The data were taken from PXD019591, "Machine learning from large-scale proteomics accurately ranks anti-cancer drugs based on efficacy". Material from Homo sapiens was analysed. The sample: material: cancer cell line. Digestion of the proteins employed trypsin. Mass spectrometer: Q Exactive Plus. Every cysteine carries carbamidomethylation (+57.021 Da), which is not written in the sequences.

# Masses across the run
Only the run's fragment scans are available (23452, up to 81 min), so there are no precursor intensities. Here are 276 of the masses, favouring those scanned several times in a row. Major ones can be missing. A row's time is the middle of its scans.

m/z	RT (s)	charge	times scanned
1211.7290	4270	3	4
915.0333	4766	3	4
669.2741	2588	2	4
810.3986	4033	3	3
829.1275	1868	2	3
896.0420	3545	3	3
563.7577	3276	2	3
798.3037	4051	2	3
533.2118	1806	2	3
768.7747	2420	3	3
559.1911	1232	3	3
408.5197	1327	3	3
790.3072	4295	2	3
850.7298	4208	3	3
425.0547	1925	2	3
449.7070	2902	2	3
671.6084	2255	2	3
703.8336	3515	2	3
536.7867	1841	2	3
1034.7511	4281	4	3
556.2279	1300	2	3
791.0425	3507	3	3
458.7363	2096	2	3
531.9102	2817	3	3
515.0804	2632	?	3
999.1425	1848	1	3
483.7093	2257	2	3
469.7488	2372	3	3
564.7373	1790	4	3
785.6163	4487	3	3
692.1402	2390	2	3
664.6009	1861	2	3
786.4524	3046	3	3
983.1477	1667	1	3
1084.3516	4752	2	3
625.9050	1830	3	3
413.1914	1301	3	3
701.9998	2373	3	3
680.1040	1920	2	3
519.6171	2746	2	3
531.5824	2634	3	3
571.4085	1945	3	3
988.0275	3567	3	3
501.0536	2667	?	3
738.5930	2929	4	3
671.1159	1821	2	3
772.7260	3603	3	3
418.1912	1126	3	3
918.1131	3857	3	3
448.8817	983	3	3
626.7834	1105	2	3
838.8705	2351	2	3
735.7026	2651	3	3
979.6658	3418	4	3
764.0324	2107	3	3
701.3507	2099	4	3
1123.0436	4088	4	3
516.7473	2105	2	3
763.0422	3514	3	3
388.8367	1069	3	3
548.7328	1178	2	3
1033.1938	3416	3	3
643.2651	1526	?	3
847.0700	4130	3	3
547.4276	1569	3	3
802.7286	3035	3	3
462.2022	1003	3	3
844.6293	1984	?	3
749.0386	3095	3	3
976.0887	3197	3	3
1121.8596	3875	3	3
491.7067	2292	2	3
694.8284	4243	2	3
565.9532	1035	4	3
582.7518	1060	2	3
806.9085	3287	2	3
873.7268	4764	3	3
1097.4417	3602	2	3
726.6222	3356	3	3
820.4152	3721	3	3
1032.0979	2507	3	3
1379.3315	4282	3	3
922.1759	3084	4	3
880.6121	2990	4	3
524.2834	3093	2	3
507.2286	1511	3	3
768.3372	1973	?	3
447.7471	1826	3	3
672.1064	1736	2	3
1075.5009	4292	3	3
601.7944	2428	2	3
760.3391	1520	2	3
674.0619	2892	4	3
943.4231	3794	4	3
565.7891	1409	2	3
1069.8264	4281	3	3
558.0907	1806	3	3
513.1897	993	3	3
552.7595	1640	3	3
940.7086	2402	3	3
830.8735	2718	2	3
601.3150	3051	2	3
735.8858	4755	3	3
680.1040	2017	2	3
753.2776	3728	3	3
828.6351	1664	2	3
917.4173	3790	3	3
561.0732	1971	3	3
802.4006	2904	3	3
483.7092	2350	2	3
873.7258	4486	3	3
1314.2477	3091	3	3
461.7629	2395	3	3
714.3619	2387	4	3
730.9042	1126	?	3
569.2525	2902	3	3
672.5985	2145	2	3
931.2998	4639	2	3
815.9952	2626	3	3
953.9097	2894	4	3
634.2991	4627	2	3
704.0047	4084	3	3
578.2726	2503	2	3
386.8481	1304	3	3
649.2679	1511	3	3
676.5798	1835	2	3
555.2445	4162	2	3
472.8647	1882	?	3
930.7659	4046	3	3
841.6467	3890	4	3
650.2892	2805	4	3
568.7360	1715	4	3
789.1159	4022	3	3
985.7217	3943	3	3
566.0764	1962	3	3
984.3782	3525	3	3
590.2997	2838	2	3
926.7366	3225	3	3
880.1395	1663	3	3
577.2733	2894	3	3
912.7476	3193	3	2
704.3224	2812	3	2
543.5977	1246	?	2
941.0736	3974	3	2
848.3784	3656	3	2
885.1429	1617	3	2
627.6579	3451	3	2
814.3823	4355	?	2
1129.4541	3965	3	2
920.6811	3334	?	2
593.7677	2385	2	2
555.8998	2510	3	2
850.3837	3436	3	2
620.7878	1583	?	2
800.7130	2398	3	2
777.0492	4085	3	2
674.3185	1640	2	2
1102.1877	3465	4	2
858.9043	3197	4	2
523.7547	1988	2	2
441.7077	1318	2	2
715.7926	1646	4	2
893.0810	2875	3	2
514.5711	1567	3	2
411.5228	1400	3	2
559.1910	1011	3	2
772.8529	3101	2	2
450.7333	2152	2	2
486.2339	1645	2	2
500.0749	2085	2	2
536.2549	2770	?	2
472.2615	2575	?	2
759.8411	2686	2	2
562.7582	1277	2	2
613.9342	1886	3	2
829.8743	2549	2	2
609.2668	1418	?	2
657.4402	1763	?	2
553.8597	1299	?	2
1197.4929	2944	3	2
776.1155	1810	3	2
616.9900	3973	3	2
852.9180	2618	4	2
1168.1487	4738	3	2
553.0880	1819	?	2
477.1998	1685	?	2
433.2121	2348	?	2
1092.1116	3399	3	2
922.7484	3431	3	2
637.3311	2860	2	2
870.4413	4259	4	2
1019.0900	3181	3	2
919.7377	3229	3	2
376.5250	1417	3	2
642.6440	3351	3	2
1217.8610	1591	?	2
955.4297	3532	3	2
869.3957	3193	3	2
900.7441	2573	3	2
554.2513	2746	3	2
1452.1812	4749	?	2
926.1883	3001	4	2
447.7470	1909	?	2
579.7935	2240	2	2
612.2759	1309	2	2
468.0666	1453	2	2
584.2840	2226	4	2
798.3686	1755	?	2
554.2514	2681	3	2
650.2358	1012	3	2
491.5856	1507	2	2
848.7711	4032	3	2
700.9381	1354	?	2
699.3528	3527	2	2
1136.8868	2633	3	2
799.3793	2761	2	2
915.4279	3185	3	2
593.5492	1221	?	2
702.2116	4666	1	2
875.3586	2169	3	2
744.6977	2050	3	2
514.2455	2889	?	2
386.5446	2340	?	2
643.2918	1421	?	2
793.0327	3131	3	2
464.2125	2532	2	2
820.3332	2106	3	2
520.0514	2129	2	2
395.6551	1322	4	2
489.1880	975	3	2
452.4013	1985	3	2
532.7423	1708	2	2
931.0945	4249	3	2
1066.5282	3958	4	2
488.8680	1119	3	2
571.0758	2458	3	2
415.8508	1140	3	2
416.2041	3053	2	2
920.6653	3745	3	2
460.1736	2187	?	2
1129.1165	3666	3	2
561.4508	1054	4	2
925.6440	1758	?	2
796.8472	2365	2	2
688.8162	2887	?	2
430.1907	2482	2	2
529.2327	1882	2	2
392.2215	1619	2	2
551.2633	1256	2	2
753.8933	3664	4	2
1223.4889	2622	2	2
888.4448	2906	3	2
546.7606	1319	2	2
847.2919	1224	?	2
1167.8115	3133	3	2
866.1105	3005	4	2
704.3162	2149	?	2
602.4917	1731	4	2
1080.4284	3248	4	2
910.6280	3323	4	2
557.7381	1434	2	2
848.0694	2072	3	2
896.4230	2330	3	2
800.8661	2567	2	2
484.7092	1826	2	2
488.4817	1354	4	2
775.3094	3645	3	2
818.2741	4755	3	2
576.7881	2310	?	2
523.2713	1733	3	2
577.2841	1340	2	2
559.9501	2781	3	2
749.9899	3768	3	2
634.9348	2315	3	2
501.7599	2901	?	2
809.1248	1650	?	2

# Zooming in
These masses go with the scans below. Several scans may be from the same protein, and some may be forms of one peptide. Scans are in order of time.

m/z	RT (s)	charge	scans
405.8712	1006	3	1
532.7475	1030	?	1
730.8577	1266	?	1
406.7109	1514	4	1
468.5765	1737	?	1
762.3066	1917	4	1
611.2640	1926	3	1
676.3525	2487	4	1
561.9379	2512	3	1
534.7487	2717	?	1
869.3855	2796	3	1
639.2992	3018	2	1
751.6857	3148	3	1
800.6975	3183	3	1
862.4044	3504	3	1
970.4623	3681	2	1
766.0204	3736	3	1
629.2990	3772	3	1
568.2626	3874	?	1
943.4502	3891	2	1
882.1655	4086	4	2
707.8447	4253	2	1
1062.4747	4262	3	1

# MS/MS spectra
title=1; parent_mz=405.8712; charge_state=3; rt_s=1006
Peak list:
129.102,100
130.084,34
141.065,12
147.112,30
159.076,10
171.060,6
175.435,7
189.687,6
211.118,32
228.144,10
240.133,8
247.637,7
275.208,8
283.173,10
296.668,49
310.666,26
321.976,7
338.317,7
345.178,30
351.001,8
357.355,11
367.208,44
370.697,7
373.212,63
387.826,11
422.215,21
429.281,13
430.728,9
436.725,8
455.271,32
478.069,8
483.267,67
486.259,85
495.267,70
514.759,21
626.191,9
Marked peaks:
mz,ion
147.11,y1
275.21,y2
429.28,y4
228.14,b2
483.27,b5
310.67,b6^2
129.10,y1-H2O
130.08,y1-NH3
211.12,b2-NH3
345.18,b7-H3PO4^2
422.22,b9-H3PO4^2
486.26,b10-H3PO4^2
455.27,a5
373.21,precursor-H3PO4^3
141.07,internal SA-H2O
159.08,internal SA
283.17,internal PGK
Best match: ARPSAHS[Phospho]PGKK
Conf.: 99%
Not ruled out: none in contention
Protein: Trinucleotide repeat-containing gene 18 protein (TNRC18, O15417)

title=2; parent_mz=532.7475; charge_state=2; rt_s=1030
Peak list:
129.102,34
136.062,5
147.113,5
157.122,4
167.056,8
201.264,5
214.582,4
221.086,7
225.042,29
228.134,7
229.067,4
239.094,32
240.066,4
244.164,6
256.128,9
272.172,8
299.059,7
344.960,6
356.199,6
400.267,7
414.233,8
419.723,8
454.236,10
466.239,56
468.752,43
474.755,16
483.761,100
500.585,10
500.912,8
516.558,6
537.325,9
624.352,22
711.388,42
Marked peaks:
mz,ion
147.11,y1
244.16,y2
400.27,y3
537.33,y4
624.35,y5
711.39,y6
356.20,y6^2
129.10,y1-H2O
256.13,b3-H3PO4
483.76,precursor-H3PO4^2
Best match: S[Phospho]SVSSHRPK
Conf.: 75%
Not ruled out: SS[Phospho]VSSHRPK [20%]
The peaks do not settle the modification site.
Protein: Zinc finger protein 318 (ZNF318, Q5VUA4)

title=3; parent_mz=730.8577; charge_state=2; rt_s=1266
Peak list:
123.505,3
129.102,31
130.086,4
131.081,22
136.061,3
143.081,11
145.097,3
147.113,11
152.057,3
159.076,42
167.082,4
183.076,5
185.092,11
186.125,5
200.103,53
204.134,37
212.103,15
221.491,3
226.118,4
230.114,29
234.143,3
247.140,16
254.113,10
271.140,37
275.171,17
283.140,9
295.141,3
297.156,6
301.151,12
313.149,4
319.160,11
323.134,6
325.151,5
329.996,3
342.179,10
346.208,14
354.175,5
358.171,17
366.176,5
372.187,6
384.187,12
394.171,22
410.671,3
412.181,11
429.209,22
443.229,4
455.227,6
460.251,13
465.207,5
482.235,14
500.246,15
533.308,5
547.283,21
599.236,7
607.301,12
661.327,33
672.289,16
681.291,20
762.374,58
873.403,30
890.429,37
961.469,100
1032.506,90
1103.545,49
Marked peaks:
mz,ion
147.11,y1
204.13,y2
275.17,y3
346.21,y4
460.25,y5
547.28,y6
661.33,y7
762.37,y8
890.43,y9
961.47,y10
1032.51,y11
1103.55,y12
159.08,b2
230.11,b3
358.17,b4
429.21,b5
500.25,b6
129.10,y1-H2O
130.09,y1-NH3
186.13,y2-H2O
443.23,y5-NH3
873.40,y9-NH3
607.30,y13-H2O^2
212.10,b3-H2O
412.18,b5-NH3
482.24,b6-H2O
131.08,a2
143.08,internal AA
200.10,internal AQ
271.14,internal AAQ
283.14,internal AQT-H2O
301.15,internal AQT
342.18,internal AAQA
372.19,internal AAQT
Best match: SAAQAAAQTNSNAAGK
Conf.: 99%
Not ruled out: none in contention
Protein: SERPINE1 mRNA-binding protein 1 (SERBP1, Q8NC51)

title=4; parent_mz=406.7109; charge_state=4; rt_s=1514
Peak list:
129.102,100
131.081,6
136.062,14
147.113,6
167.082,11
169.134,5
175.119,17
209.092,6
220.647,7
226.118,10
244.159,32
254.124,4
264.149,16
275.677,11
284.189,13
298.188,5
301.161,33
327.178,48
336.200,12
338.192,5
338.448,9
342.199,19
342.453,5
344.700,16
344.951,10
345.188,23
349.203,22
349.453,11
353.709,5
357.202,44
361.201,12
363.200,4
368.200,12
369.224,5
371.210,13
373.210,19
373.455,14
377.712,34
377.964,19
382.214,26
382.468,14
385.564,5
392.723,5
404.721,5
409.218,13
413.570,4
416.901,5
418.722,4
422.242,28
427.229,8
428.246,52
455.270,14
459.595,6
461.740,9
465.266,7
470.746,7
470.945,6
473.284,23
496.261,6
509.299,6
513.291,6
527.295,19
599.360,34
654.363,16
Marked peaks:
mz,ion
175.12,y1
473.28,y4
527.30,b5
264.15,b5^2
349.20,b7^2
392.72,b8^2
455.27,y4-H2O
427.23,b9-H3PO4^2
470.75,b10-H3PO4^2
382.21,precursor-H3PO4^4
382.47,precursor-H3PO4^4 isotope
Best match: GRIEAVASS[Phospho]SLQGLR
Conf.: 35%
Not ruled out: GRIEAVAS[Phospho]SSLQGLR [35%]; GRIEAVASSS[Phospho]LQGLR [15%]
The peaks do not settle the modification site.
Protein: Nyctalopin (NYX, Q9GZU5)

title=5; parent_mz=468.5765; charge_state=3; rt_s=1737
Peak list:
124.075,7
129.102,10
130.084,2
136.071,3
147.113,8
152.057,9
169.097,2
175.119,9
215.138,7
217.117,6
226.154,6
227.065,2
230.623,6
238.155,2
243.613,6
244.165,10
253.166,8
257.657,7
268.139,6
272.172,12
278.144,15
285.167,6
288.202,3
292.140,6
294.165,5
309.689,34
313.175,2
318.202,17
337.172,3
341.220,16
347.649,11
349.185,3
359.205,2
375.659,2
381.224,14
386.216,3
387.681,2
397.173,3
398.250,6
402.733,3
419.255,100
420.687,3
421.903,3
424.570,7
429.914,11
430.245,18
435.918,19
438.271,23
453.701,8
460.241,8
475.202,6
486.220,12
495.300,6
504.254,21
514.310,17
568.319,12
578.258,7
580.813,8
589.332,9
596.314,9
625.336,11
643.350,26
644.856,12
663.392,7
Marked peaks:
mz,ion
147.11,y1
244.17,y2
514.31,y4
257.66,y4^2
643.35,y5
285.17,b2
398.25,b3
495.30,b4
129.10,y1-H2O
130.08,y1-NH3
226.15,y2-H2O
625.34,y5-H2O
313.18,y5-H2O^2
268.14,b2-NH3
381.22,b3-NH3
663.39,b6-H3PO4
435.92,precursor-H3PO4^3
Best match: QRLPS[Phospho]VENRPK
Conf.: 99%
Not ruled out: none in contention
Protein: Trinucleotide repeat-containing gene 18 protein (TNRC18, O15417)

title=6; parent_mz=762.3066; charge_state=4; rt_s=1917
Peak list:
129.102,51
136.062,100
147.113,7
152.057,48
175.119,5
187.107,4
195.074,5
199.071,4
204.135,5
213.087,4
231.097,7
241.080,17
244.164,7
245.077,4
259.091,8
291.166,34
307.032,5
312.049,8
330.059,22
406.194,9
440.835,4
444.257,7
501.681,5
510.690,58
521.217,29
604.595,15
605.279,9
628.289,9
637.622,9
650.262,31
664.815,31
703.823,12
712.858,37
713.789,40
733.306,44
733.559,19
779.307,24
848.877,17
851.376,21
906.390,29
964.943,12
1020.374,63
Marked peaks:
mz,ion
147.11,y1
204.14,y2
291.17,y3
406.19,y4
521.22,y5
650.26,y6
779.31,y7
259.09,b2
964.94,b16^2
129.10,y1-H2O
187.11,y2-NH3
1020.37,y10-H3PO4
510.69,y10-H3PO4^2
851.38,y16-H3PO4^2
241.08,b2-H2O
848.88,b14-H2O^2
906.39,b15-H2O^2
231.10,a2
245.08,internal ED
Best match: EEEDKDDEEKPKIEDVGS[Phospho]DEEDDSGK
Conf.: 90%
Not ruled out: none in contention
Protein: Heat shock protein HSP 90-beta (HSP90AB1, P08238)

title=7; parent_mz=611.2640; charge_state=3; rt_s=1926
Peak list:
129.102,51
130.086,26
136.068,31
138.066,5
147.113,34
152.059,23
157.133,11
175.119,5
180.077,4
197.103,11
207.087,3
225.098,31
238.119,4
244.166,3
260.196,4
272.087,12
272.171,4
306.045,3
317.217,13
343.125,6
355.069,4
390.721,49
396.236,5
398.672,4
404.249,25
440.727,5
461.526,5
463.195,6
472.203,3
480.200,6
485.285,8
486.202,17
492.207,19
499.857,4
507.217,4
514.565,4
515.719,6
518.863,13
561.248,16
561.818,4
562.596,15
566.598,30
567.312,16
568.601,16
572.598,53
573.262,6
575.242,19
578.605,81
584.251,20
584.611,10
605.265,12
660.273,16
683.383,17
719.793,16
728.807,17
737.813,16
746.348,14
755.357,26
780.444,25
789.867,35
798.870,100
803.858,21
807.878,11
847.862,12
Marked peaks:
mz,ion
147.11,y1
260.20,y2
317.22,y3
404.25,y4
567.31,y5
847.86,y15^2
225.10,b2
129.10,y1-H2O
130.09,y1-NH3
755.36,y14-H3PO4^2
798.87,y15-H3PO4^2
207.09,b2-H2O
398.67,b8-H3PO4^2
472.20,b9-H3PO4^2
515.72,b10-H3PO4^2
584.25,b11-H3PO4^2
737.81,b14-H3PO4^2
197.10,a2
578.61,precursor-H3PO4^3
Best match: HSGSDRSS[Phospho]FSHYSGLK
Conf.: 45%
Not ruled out: HSGSDRS[Phospho]SFSHYSGLK [25%]; HSGS[Phospho]DRSSFSHYSGLK [25%]
The peaks do not settle the modification site.
Protein: SERPINE1 mRNA-binding protein 1 (SERBP1, Q8NC51)

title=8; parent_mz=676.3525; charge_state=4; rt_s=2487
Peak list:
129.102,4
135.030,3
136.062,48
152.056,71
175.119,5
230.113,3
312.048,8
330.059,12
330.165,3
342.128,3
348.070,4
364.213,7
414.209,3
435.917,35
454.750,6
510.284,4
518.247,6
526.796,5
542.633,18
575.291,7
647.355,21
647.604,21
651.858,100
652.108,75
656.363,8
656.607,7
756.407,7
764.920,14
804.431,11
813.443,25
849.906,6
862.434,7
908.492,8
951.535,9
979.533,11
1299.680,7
Marked peaks:
mz,ion
175.12,y1
364.21,y6^2
526.80,y9^2
435.92,y11^3
862.43,y15^2
575.29,y15^3
414.21,b4
908.49,b9
454.75,b9^2
979.53,b10
764.92,y14-H3PO4^2
813.44,y15-H3PO4^2
1299.68,b14-H3PO4
230.11,a3
951.54,a10
651.86,precursor-H3PO4^4
652.11,precursor-H3PO4^4 isotope
Best match: EAGRPGVLQAPPGS[Phospho]PRPLDRPEGLR
Conf.: 90%
Not ruled out: none in contention
Protein: Trinucleotide repeat-containing gene 18 protein (TNRC18, O15417)

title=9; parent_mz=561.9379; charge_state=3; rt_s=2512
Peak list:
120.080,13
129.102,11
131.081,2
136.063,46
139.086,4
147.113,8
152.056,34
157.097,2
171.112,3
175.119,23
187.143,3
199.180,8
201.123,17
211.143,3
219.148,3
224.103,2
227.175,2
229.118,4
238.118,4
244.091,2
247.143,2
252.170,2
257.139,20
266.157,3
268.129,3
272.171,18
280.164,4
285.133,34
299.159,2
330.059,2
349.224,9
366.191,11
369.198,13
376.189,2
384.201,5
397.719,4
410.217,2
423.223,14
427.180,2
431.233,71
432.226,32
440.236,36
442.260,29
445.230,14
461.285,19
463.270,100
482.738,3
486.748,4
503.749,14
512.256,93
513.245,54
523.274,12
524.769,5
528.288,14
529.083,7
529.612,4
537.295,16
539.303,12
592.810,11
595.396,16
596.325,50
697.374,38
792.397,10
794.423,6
Marked peaks:
mz,ion
175.12,y1
369.20,y3
440.24,y4
539.30,y5
596.33,y6
697.37,y7
794.42,y8
397.72,y8^2
285.13,b2
384.20,b3
513.25,b4
432.23,y9-H3PO4^2
537.30,y11-H3PO4^2
366.19,b3-H2O
792.40,b7-H3PO4
445.23,b8-H3PO4^2
257.14,a2
120.08,immonium F
Best match: HFVEPLS[Phospho]PTGVAGHR
Conf.: 99%
Not ruled out: none in contention
Protein: Calmodulin-regulated spectrin-associated protein 1 (CAMSAP1, Q5T5Y3)

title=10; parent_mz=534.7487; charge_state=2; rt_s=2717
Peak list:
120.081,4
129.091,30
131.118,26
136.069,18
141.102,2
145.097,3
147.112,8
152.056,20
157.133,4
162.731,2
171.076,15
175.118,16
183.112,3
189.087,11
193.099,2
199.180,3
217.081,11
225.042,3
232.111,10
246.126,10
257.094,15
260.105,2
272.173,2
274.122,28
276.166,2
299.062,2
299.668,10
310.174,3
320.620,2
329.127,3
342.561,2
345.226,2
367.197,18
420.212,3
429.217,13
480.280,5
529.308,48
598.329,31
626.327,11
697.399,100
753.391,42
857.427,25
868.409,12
Marked peaks:
mz,ion
175.12,y1
345.23,y3
529.31,y5
274.12,b2
598.33,y6-H3PO4
299.67,y6-H3PO4^2
697.40,y7-H3PO4
857.43,y8-H3PO4
429.22,y8-H3PO4^2
246.13,a2
232.11,internal CV-CO
260.11,internal CV
Best match: LCVS[Phospho]PSGLR
Conf.: 99%
Not ruled out: none in contention
Protein: TBC1 domain family member 1 (TBC1D1, Q86TI0)

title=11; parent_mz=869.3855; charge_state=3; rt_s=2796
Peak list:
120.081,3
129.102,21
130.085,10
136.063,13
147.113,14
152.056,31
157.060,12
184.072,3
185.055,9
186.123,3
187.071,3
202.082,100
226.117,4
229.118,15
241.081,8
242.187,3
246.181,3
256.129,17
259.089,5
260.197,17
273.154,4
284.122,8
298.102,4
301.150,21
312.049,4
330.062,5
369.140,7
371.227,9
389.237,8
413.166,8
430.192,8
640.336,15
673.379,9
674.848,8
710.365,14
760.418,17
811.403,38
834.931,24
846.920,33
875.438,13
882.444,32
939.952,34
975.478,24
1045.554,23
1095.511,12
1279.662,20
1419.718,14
Marked peaks:
mz,ion
147.11,y1
260.20,y2
389.24,y3
760.42,y7
875.44,y8
1045.55,y10
1279.66,y12
640.34,y12^2
202.08,b2
301.15,b3
430.19,b4
129.10,y1-H2O
130.09,y1-NH3
242.19,y2-H2O
371.23,y3-H2O
674.85,y13-H3PO4^2
1419.72,y14-H3PO4
710.37,y14-H3PO4^2
811.40,y16-H3PO4^2
846.92,y17-H3PO4^2
882.44,y18-H3PO4^2
939.95,y19-H3PO4^2
975.48,y20-H3PO4^2
184.07,b2-H2O
185.06,b2-NH3
284.12,b3-NH3
413.17,b4-NH3
273.15,a3
187.07,internal AD
229.12,internal VE
Best match: SNVEEADAAMAAS[Phospho]PHAVDGNTVELK
Conf.: 99%
Not ruled out: none in contention
Protein: Heterogeneous nuclear ribonucleoprotein A0 (HNRNPA0, Q13151)

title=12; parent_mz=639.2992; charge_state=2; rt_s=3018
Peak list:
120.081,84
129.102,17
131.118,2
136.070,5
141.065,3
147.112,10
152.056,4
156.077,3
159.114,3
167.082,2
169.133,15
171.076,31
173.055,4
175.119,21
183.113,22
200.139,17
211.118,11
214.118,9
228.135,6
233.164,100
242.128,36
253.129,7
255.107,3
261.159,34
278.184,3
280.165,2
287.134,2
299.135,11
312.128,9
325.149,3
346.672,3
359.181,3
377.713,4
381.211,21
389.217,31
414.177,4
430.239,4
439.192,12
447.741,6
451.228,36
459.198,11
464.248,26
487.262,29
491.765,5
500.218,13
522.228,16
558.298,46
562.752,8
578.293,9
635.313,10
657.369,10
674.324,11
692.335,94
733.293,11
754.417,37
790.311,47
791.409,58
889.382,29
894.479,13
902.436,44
Marked peaks:
mz,ion
147.11,y1
381.21,y3
733.29,y6
790.31,y7
889.38,y8
261.16,b2
389.22,b3
129.10,y1-H2O
464.25,y4-H3PO4
578.29,y5-H3PO4
635.31,y6-H3PO4
692.34,y7-H3PO4
346.67,y7-H3PO4^2
791.41,y8-H3PO4
500.22,y9-H2O^2
233.16,a2
200.14,internal QV-CO
214.12,internal VGG
228.14,internal QV
120.08,immonium F
Best match: FLQVGGNT[Phospho]FSK
Conf.: 85%
Not ruled out: FLQVGGNTFS[Phospho]K [15%]
The peaks do not settle the modification site.
Protein: Tyrosine-protein kinase HCK (HCK, P08631)

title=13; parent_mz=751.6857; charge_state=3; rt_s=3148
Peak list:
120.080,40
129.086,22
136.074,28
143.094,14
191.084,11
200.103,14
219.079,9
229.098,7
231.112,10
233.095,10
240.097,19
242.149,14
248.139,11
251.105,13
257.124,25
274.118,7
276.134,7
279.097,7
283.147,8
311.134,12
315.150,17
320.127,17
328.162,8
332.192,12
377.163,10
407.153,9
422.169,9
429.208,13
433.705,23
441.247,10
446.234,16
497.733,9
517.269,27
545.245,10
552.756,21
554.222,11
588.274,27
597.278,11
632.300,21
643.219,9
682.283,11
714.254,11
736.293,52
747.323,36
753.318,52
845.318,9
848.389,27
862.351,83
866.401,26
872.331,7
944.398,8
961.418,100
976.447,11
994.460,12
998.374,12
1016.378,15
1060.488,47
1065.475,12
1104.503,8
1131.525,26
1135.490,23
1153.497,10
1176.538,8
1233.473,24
Marked peaks:
mz,ion
332.19,y3
446.23,y4
517.27,y5
632.30,y6
747.32,y7
862.35,y8
961.42,y9
1060.49,y10
1131.53,y11
276.13,b2
554.22,b4
682.28,b5
753.32,b6
866.40,b7
994.46,b8
429.21,y4-NH3
845.32,y8-NH3
944.40,y9-NH3
422.17,b3-NH3
736.29,b6-NH3
848.39,b7-H2O
976.45,b8-H2O
1104.50,b9-H2O
1176.54,b10-NH3
248.14,a2
200.10,internal QA
242.15,internal LQ
257.12,internal QQ
279.10,internal YD
328.16,internal QQA
407.15,internal YDQ
441.25,internal QALQ
120.08,immonium F
136.07,immonium Y
Best match: QFYDQALQQAVVDDDANNAK
Conf.: 99%
Not ruled out: none in contention
Protein: CD81 antigen (CD81, P60033)

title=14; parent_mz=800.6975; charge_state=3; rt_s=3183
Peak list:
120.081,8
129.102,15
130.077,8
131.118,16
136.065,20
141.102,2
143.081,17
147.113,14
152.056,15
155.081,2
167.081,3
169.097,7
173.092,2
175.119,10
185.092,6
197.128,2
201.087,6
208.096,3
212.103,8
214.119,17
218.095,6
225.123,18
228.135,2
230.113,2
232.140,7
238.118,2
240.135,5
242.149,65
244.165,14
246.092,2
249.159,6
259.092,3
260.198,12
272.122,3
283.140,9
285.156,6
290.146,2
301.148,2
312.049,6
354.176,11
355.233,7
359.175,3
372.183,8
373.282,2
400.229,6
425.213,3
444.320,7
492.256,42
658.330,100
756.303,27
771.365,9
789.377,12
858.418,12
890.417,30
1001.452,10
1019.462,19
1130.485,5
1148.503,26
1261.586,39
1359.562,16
Marked peaks:
mz,ion
147.11,y1
260.20,y2
373.28,y3
444.32,y4
143.08,b2
214.12,b3
285.16,b4
771.37,b10
129.10,y1-H2O
858.42,y8-H3PO4
354.18,b5-H2O
425.21,b6-H2O
Best match: AAAASAAEAGIATTGTEDS[Phospho]DDALLK
Conf.: 85%
Not ruled out: none in contention
Protein: Putative PIP5K1A and PSMD4-like protein (PIPSL, A2A3N6) (or a close relative)

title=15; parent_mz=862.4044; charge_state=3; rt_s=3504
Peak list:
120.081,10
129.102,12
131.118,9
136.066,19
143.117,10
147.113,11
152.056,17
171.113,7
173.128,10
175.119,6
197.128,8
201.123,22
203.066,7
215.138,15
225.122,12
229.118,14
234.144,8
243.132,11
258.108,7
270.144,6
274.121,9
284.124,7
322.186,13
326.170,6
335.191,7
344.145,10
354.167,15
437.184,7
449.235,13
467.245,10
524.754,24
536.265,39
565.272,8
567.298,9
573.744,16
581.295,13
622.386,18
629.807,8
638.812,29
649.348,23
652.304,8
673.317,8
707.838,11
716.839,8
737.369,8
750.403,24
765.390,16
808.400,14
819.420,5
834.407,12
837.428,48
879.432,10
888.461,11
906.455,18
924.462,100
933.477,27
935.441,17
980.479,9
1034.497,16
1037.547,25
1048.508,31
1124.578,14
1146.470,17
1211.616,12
Marked peaks:
mz,ion
147.11,y1
234.14,y2
335.19,y3
449.24,y4
225.12,y4^2
536.27,y5
649.35,y6
750.40,y7
837.43,y8
924.46,y9
1037.55,y10
1124.58,y11
1211.62,y12
171.11,b2
565.27,b5
652.30,b6
765.39,b7
1146.47,b10
573.74,b10^2
129.10,y1-H2O
819.42,y8-H2O
906.46,y9-H2O
834.41,b8-H3PO4
933.48,b9-H3PO4
467.25,b9-H3PO4^2
1048.51,b10-H3PO4
524.75,b10-H3PO4^2
581.30,b11-H3PO4^2
638.81,b12-H3PO4^2
143.12,a2
173.13,internal SI-CO
197.13,internal TL-H2O
201.12,internal SI
203.07,internal DS
215.14,internal TL
229.12,internal DL
258.11,internal QE
344.15,internal DLD
Best match: GLQEHSIS[Phospho]VDLDSSLSSTLSNTSK
Conf.: 99%
Not ruled out: none in contention
Protein: TBC1 domain family member 1 (TBC1D1, Q86TI0)

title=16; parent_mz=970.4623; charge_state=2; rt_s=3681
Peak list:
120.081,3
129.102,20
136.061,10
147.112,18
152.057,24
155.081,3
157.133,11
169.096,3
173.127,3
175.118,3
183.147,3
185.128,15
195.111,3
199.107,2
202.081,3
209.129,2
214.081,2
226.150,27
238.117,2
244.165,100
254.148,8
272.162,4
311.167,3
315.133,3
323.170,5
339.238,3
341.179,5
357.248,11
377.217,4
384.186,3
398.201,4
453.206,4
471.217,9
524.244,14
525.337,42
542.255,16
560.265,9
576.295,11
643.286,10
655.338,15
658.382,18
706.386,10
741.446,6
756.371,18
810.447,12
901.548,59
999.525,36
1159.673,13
Marked peaks:
mz,ion
147.11,y1
244.17,y2
357.25,y3
525.34,y5
999.53,y9
185.13,b2
272.16,b3
560.27,b7
129.10,y1-H2O
339.24,y3-H2O
901.55,y9-H3PO4
254.15,b3-H2O
341.18,b4-H2O
398.20,b5-H2O
542.26,b7-H2O
655.34,b8-H2O
157.13,a2
169.10,internal PA
195.11,internal PP
202.08,internal SGG
643.29,internal PPLS[Phospho]PA
Best match: ALSSGGSITS[Phospho]PPLS[Phospho]PALPK
Conf.: 75%
Not ruled out: ALSSGGSIT[Phospho]SPPLS[Phospho]PALPK [10%]; ALSSGGS[Phospho]ITSPPLS[Phospho]PALPK [5%]
The peaks do not settle the modification site.
Protein: GRB10-interacting GYF protein 2 (GIGYF2, Q6Y7W6)

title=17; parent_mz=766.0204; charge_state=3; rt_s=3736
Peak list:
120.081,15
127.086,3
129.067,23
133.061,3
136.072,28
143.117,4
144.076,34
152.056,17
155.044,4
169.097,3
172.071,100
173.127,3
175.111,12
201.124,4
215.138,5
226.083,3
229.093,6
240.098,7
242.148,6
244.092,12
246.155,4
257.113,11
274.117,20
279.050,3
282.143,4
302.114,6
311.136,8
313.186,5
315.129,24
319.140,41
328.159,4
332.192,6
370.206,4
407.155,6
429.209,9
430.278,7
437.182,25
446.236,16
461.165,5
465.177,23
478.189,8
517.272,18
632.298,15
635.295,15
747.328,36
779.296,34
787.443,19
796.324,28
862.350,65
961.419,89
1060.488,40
Compared with scan 13, the neutral mass is about 43.00 Da heavier. Recurring here: that scan's y3, y4, y5, y6, y7, y8, y9 and y10. Moved by the same mass: that scan's b2 to 319.14, b6 to 796.32.
Marked peaks:
mz,ion
332.19,y3
446.24,y4
517.27,y5
632.30,y6
747.33,y7
862.35,y8
961.42,y9
1060.49,y10
172.07,b1
319.14,b2
796.32,b6
201.12,y2-NH3
429.21,y4-NH3
302.11,b2-NH3
465.18,b3-NH3
779.30,b6-NH3
144.08,a1
229.09,internal NN
242.15,internal LQ
244.09,internal DQ
311.14,internal FY
313.19,internal QAL
315.13,internal DQA
328.16,internal QQA
370.21,internal LQQ
407.16,internal YDQ
478.19,internal YDQA
120.08,immonium F
Best match: [Carbamyl]-QFYDQALQQAVVDDDANNAK
Conf.: 85%
Not ruled out: none in contention
Protein: CD81 antigen (CD81, P60033)

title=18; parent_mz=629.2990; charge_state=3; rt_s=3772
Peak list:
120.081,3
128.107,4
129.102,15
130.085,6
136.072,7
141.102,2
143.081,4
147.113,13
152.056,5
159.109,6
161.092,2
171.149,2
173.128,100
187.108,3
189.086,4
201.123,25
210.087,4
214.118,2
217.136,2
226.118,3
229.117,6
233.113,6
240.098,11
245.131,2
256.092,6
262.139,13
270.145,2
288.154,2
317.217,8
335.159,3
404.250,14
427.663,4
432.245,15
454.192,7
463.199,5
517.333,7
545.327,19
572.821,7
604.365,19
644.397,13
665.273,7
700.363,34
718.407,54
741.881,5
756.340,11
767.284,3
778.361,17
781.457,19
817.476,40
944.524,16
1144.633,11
Marked peaks:
mz,ion
147.11,y1
262.14,y2
432.25,y4
545.33,y5
644.40,y6
781.46,y7
944.52,y8
1144.63,y10
572.82,y10^2
201.12,b2
288.15,b3
756.34,b14^2
129.10,y1-H2O
130.09,y1-NH3
700.36,y13-H3PO4^2
270.15,b3-H2O
173.13,a2
161.09,internal ST-CO
189.09,internal ST
229.12,internal LD
Best match: SLSTS[Phospho]GESLYHVLGLDK
Conf.: 85%
Not ruled out: none in contention
Protein: DnaJ homolog subfamily C member 5 (DNAJC5, Q9H3Z4)

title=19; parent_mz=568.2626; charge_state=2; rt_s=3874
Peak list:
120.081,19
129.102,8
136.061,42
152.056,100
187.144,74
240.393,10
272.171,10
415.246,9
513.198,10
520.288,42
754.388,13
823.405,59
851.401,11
Marked peaks:
mz,ion
272.17,y2
520.29,y4
754.39,y6
823.41,y7-H3PO4
187.14,a2
120.08,immonium F
Best match: TLS[Phospho]SFFTPR
Conf.: 95%
Not ruled out: none in contention
Protein: DNA ligase 1 (LIG1, P18858)

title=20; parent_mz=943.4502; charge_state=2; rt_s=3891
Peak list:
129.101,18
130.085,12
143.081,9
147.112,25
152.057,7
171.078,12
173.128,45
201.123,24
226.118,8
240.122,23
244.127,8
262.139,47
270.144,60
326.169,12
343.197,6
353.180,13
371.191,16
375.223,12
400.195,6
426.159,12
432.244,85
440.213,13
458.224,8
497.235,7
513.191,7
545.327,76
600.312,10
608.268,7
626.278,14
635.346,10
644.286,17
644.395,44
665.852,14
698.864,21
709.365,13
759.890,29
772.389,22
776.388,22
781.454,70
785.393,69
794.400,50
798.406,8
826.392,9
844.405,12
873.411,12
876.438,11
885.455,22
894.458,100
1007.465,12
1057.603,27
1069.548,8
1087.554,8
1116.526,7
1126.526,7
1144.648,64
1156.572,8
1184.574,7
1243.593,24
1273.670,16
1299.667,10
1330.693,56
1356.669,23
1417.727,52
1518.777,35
Same neutral mass as scan 18, at another charge, but 2 min later. A modification may sit on another residue here, which would move the fragments between the two sites. Recurring here: that scan's b2, y1, y2, y4, y5, y6 and y7.
Marked peaks:
mz,ion
147.11,y1
262.14,y2
375.22,y3
432.24,y4
545.33,y5
644.40,y6
781.45,y7
1057.60,y9
1273.67,y11
1330.69,y12
665.85,y12^2
1417.73,y13
709.37,y13^2
1518.78,y14
759.89,y14^2
201.12,b2
129.10,y1-H2O
130.09,y1-NH3
244.13,y2-H2O
794.40,y15-H3PO4^2
270.14,b3-H3PO4
371.19,b4-H3PO4
458.22,b5-H3PO4
644.29,b7-H3PO4
844.41,b9-H3PO4
1007.47,b10-H3PO4
1243.59,b12-H3PO4
1356.67,b13-H3PO4
173.13,a2
894.46,precursor-H3PO4^2
400.20,internal YHV
Best match: SLS[Phospho]TSGESLYHVLGLDK
Conf.: 99%
Not ruled out: none in contention
Protein: DnaJ homolog subfamily C member 5 (DNAJC5, Q9H3Z4)

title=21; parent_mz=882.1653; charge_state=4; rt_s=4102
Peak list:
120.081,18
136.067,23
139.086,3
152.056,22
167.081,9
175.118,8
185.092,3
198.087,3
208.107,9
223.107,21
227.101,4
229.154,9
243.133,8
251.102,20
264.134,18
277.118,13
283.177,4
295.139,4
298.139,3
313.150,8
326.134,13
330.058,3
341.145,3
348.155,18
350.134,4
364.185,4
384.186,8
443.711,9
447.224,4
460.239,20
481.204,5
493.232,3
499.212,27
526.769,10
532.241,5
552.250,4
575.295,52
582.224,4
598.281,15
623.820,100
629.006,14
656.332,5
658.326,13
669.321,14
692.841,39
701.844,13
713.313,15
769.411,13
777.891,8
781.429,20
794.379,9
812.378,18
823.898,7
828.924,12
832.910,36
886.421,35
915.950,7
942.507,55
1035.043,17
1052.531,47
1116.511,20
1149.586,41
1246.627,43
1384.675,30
Marked peaks:
mz,ion
175.12,y1
656.33,y5
769.41,y6
1052.53,y9
526.77,y9^2
1149.59,y10
575.30,y10^2
1246.63,y11
623.82,y11^2
251.10,b2
364.19,b3
493.23,b4
713.31,b6
812.38,b7
658.33,y12-H3PO4^2
701.84,y13-H3PO4^2
532.24,b5-H2O
794.38,b7-H2O
223.11,a2
167.08,internal PS-H2O
185.09,internal PS
243.13,internal IE
277.12,internal FE
295.14,internal PSQ-H2O
313.15,internal PSQ
348.16,internal FEA
350.13,internal EGY
384.19,internal PSQA
447.22,internal YVPS
499.21,internal PSQAD
598.28,internal PSQADV
120.08,immonium F
Best match: SYIEGYVPSQADVAVFEAVSS[Phospho]PPPADLCHALR
Conf.: 85%
Not ruled out: SYIEGYVPSQADVAVFEAVS[Phospho]SPPPADLCHALR [5%]
The peaks do not settle the modification site.
Protein: Elongation factor 1-beta (EEF1B2, P24534)

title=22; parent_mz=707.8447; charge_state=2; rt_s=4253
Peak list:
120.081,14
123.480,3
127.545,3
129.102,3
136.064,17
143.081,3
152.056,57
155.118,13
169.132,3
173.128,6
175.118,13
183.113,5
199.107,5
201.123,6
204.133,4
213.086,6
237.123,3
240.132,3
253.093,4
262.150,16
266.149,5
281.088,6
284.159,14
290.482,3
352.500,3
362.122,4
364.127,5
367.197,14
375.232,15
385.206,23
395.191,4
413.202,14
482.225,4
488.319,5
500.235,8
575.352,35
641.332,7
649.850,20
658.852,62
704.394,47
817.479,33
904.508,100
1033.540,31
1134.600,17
Marked peaks:
mz,ion
175.12,y1
262.15,y2
375.23,y3
488.32,y4
575.35,y5
704.39,y6
817.48,y7
904.51,y8
1033.54,y9
1134.60,y10
281.09,b2
183.11,b2-H3PO4
284.16,b3-H3PO4
364.13,b3-H2O
413.20,b4-H3PO4
500.24,b5-H3PO4
253.09,a2
658.85,precursor-H3PO4^2
173.13,internal SL-CO
201.12,internal SL
Best match: S[Phospho]LTESLESILSR
Conf.: 99%
Not ruled out: none in contention
Protein: TBC1 domain family member 1 (TBC1D1, Q86TI0)

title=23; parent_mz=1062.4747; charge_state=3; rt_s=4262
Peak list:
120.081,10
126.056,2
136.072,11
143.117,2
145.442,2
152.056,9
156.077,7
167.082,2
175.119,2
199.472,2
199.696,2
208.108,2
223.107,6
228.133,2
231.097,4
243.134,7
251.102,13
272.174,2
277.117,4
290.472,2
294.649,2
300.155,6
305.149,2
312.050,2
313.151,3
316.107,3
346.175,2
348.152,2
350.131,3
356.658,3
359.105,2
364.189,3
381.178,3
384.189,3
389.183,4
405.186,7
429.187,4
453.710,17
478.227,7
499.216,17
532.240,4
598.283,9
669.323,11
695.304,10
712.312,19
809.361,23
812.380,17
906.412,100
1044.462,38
Compared with scan 21, this peptide measures about 340.23 Da lighter. Shared peaks include that scan's b2, b3 and b7. Shifted by that mass, divided by the ion's charge: scan 21's y5 to 316.11 (y2 here), y6 to 429.19 (y3 here), y9 to 712.31 (y6 here), y9^2 to 356.66 (y6^2 here), y10 to 809.36 (y7 here).
Marked peaks:
mz,ion
156.08,y1
316.11,y2
429.19,y3
712.31,y6
356.66,y6^2
809.36,y7
405.19,y7^2
906.41,y8
453.71,y8^2
251.10,b2
364.19,b3
812.38,b7
346.18,b3-H2O
532.24,b5-H2O
695.30,b6-H2O
223.11,a2
243.13,internal IE
277.12,internal FE
300.16,internal IEG
313.15,internal PSQ
381.18,internal PPAD
384.19,internal PSQA
478.23,internal PPPAD
499.22,internal PSQAD
598.28,internal PSQADV
120.08,immonium F
Best match: SYIEGYVPSQADVAVFEAVSS[Phospho]PPPADLCH
Conf.: 55%
Not ruled out: SYIEGYVPSQADVAVFEAVS[Phospho]SPPPADLCH [30%]
The peaks do not settle the modification site.
Protein: Elongation factor 1-beta (EEF1B2, P24534)

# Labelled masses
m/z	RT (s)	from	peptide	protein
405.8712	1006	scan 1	ARPSAHS[Phospho]PGKK	TNRC18
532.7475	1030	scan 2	S[Phospho]SVSSHRPK (site uncertain)	ZNF318
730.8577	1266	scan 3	SAAQAAAQTNSNAAGK	SERBP1
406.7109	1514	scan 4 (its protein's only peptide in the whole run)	GRIEAVASS[Phospho]SLQGLR (site uncertain)	NYX (rests on one peptide)
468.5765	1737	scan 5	QRLPS[Phospho]VENRPK	TNRC18
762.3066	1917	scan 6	EEEDKDDEEKPKIEDVGS[Phospho]DEEDDSGK	HSP90AB1
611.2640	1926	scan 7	HSGSDRSS[Phospho]FSHYSGLK (site uncertain)	SERBP1
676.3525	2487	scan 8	EAGRPGVLQAPPGS[Phospho]PRPLDRPEGLR	TNRC18
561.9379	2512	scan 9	HFVEPLS[Phospho]PTGVAGHR	CAMSAP1
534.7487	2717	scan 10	LCVS[Phospho]PSGLR	TBC1D1
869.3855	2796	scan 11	SNVEEADAAMAAS[Phospho]PHAVDGNTVELK	HNRNPA0
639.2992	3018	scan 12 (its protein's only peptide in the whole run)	FLQVGGNT[Phospho]FSK (site uncertain)	HCK (rests on one peptide)
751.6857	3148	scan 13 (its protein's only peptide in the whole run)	QFYDQALQQAVVDDDANNAK	CD81 (rests on one peptide)
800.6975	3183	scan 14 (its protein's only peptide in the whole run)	AAAASAAEAGIATTGTEDS[Phospho]DDALLK	PIPSL (or a close relative) (rests on one peptide)
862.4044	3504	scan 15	GLQEHSIS[Phospho]VDLDSSLSSTLSNTSK	TBC1D1
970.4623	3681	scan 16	ALSSGGSITS[Phospho]PPLS[Phospho]PALPK (site uncertain)	GIGYF2
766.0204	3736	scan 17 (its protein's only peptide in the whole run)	[Carbamyl]-QFYDQALQQAVVDDDANNAK	CD81 (rests on one peptide)
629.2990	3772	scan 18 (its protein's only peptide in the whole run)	SLSTS[Phospho]GESLYHVLGLDK	DNAJC5 (rests on one peptide)
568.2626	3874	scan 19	TLS[Phospho]SFFTPR	LIG1
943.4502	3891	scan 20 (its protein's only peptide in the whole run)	SLS[Phospho]TSGESLYHVLGLDK	DNAJC5 (rests on one peptide)
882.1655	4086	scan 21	SYIEGYVPSQADVAVFEAVSS[Phospho]PPPADLCHALR (site uncertain)	EEF1B2
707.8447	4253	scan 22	S[Phospho]LTESLESILSR	TBC1D1
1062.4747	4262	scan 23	SYIEGYVPSQADVAVFEAVSS[Phospho]PPPADLCH (site uncertain)	EEF1B2

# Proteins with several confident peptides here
- Scans 1, 5 and 8: 3 peptides of Trinucleotide repeat-containing gene 18 protein (TNRC18, O15417). These scans cover residues 403-427, 2710-2720 and 2767-2777 of its 2968 residues.
- Scans 3 and 7: 2 peptides of SERPINE1 mRNA-binding protein 1 (SERBP1, Q8NC51). These scans cover residues 53-68 and 196-211 of its 408 residues.
- Scans 10, 15 and 22: 3 peptides of TBC1 domain family member 1 (TBC1D1, Q86TI0). These scans cover residues 66-74, 503-514 and 520-543 of its 1168 residues.
- Scans 21 and 23: 2 peptides of Elongation factor 1-beta (EEF1B2, P24534). These scans cover residues 23-54 of its 225 residues.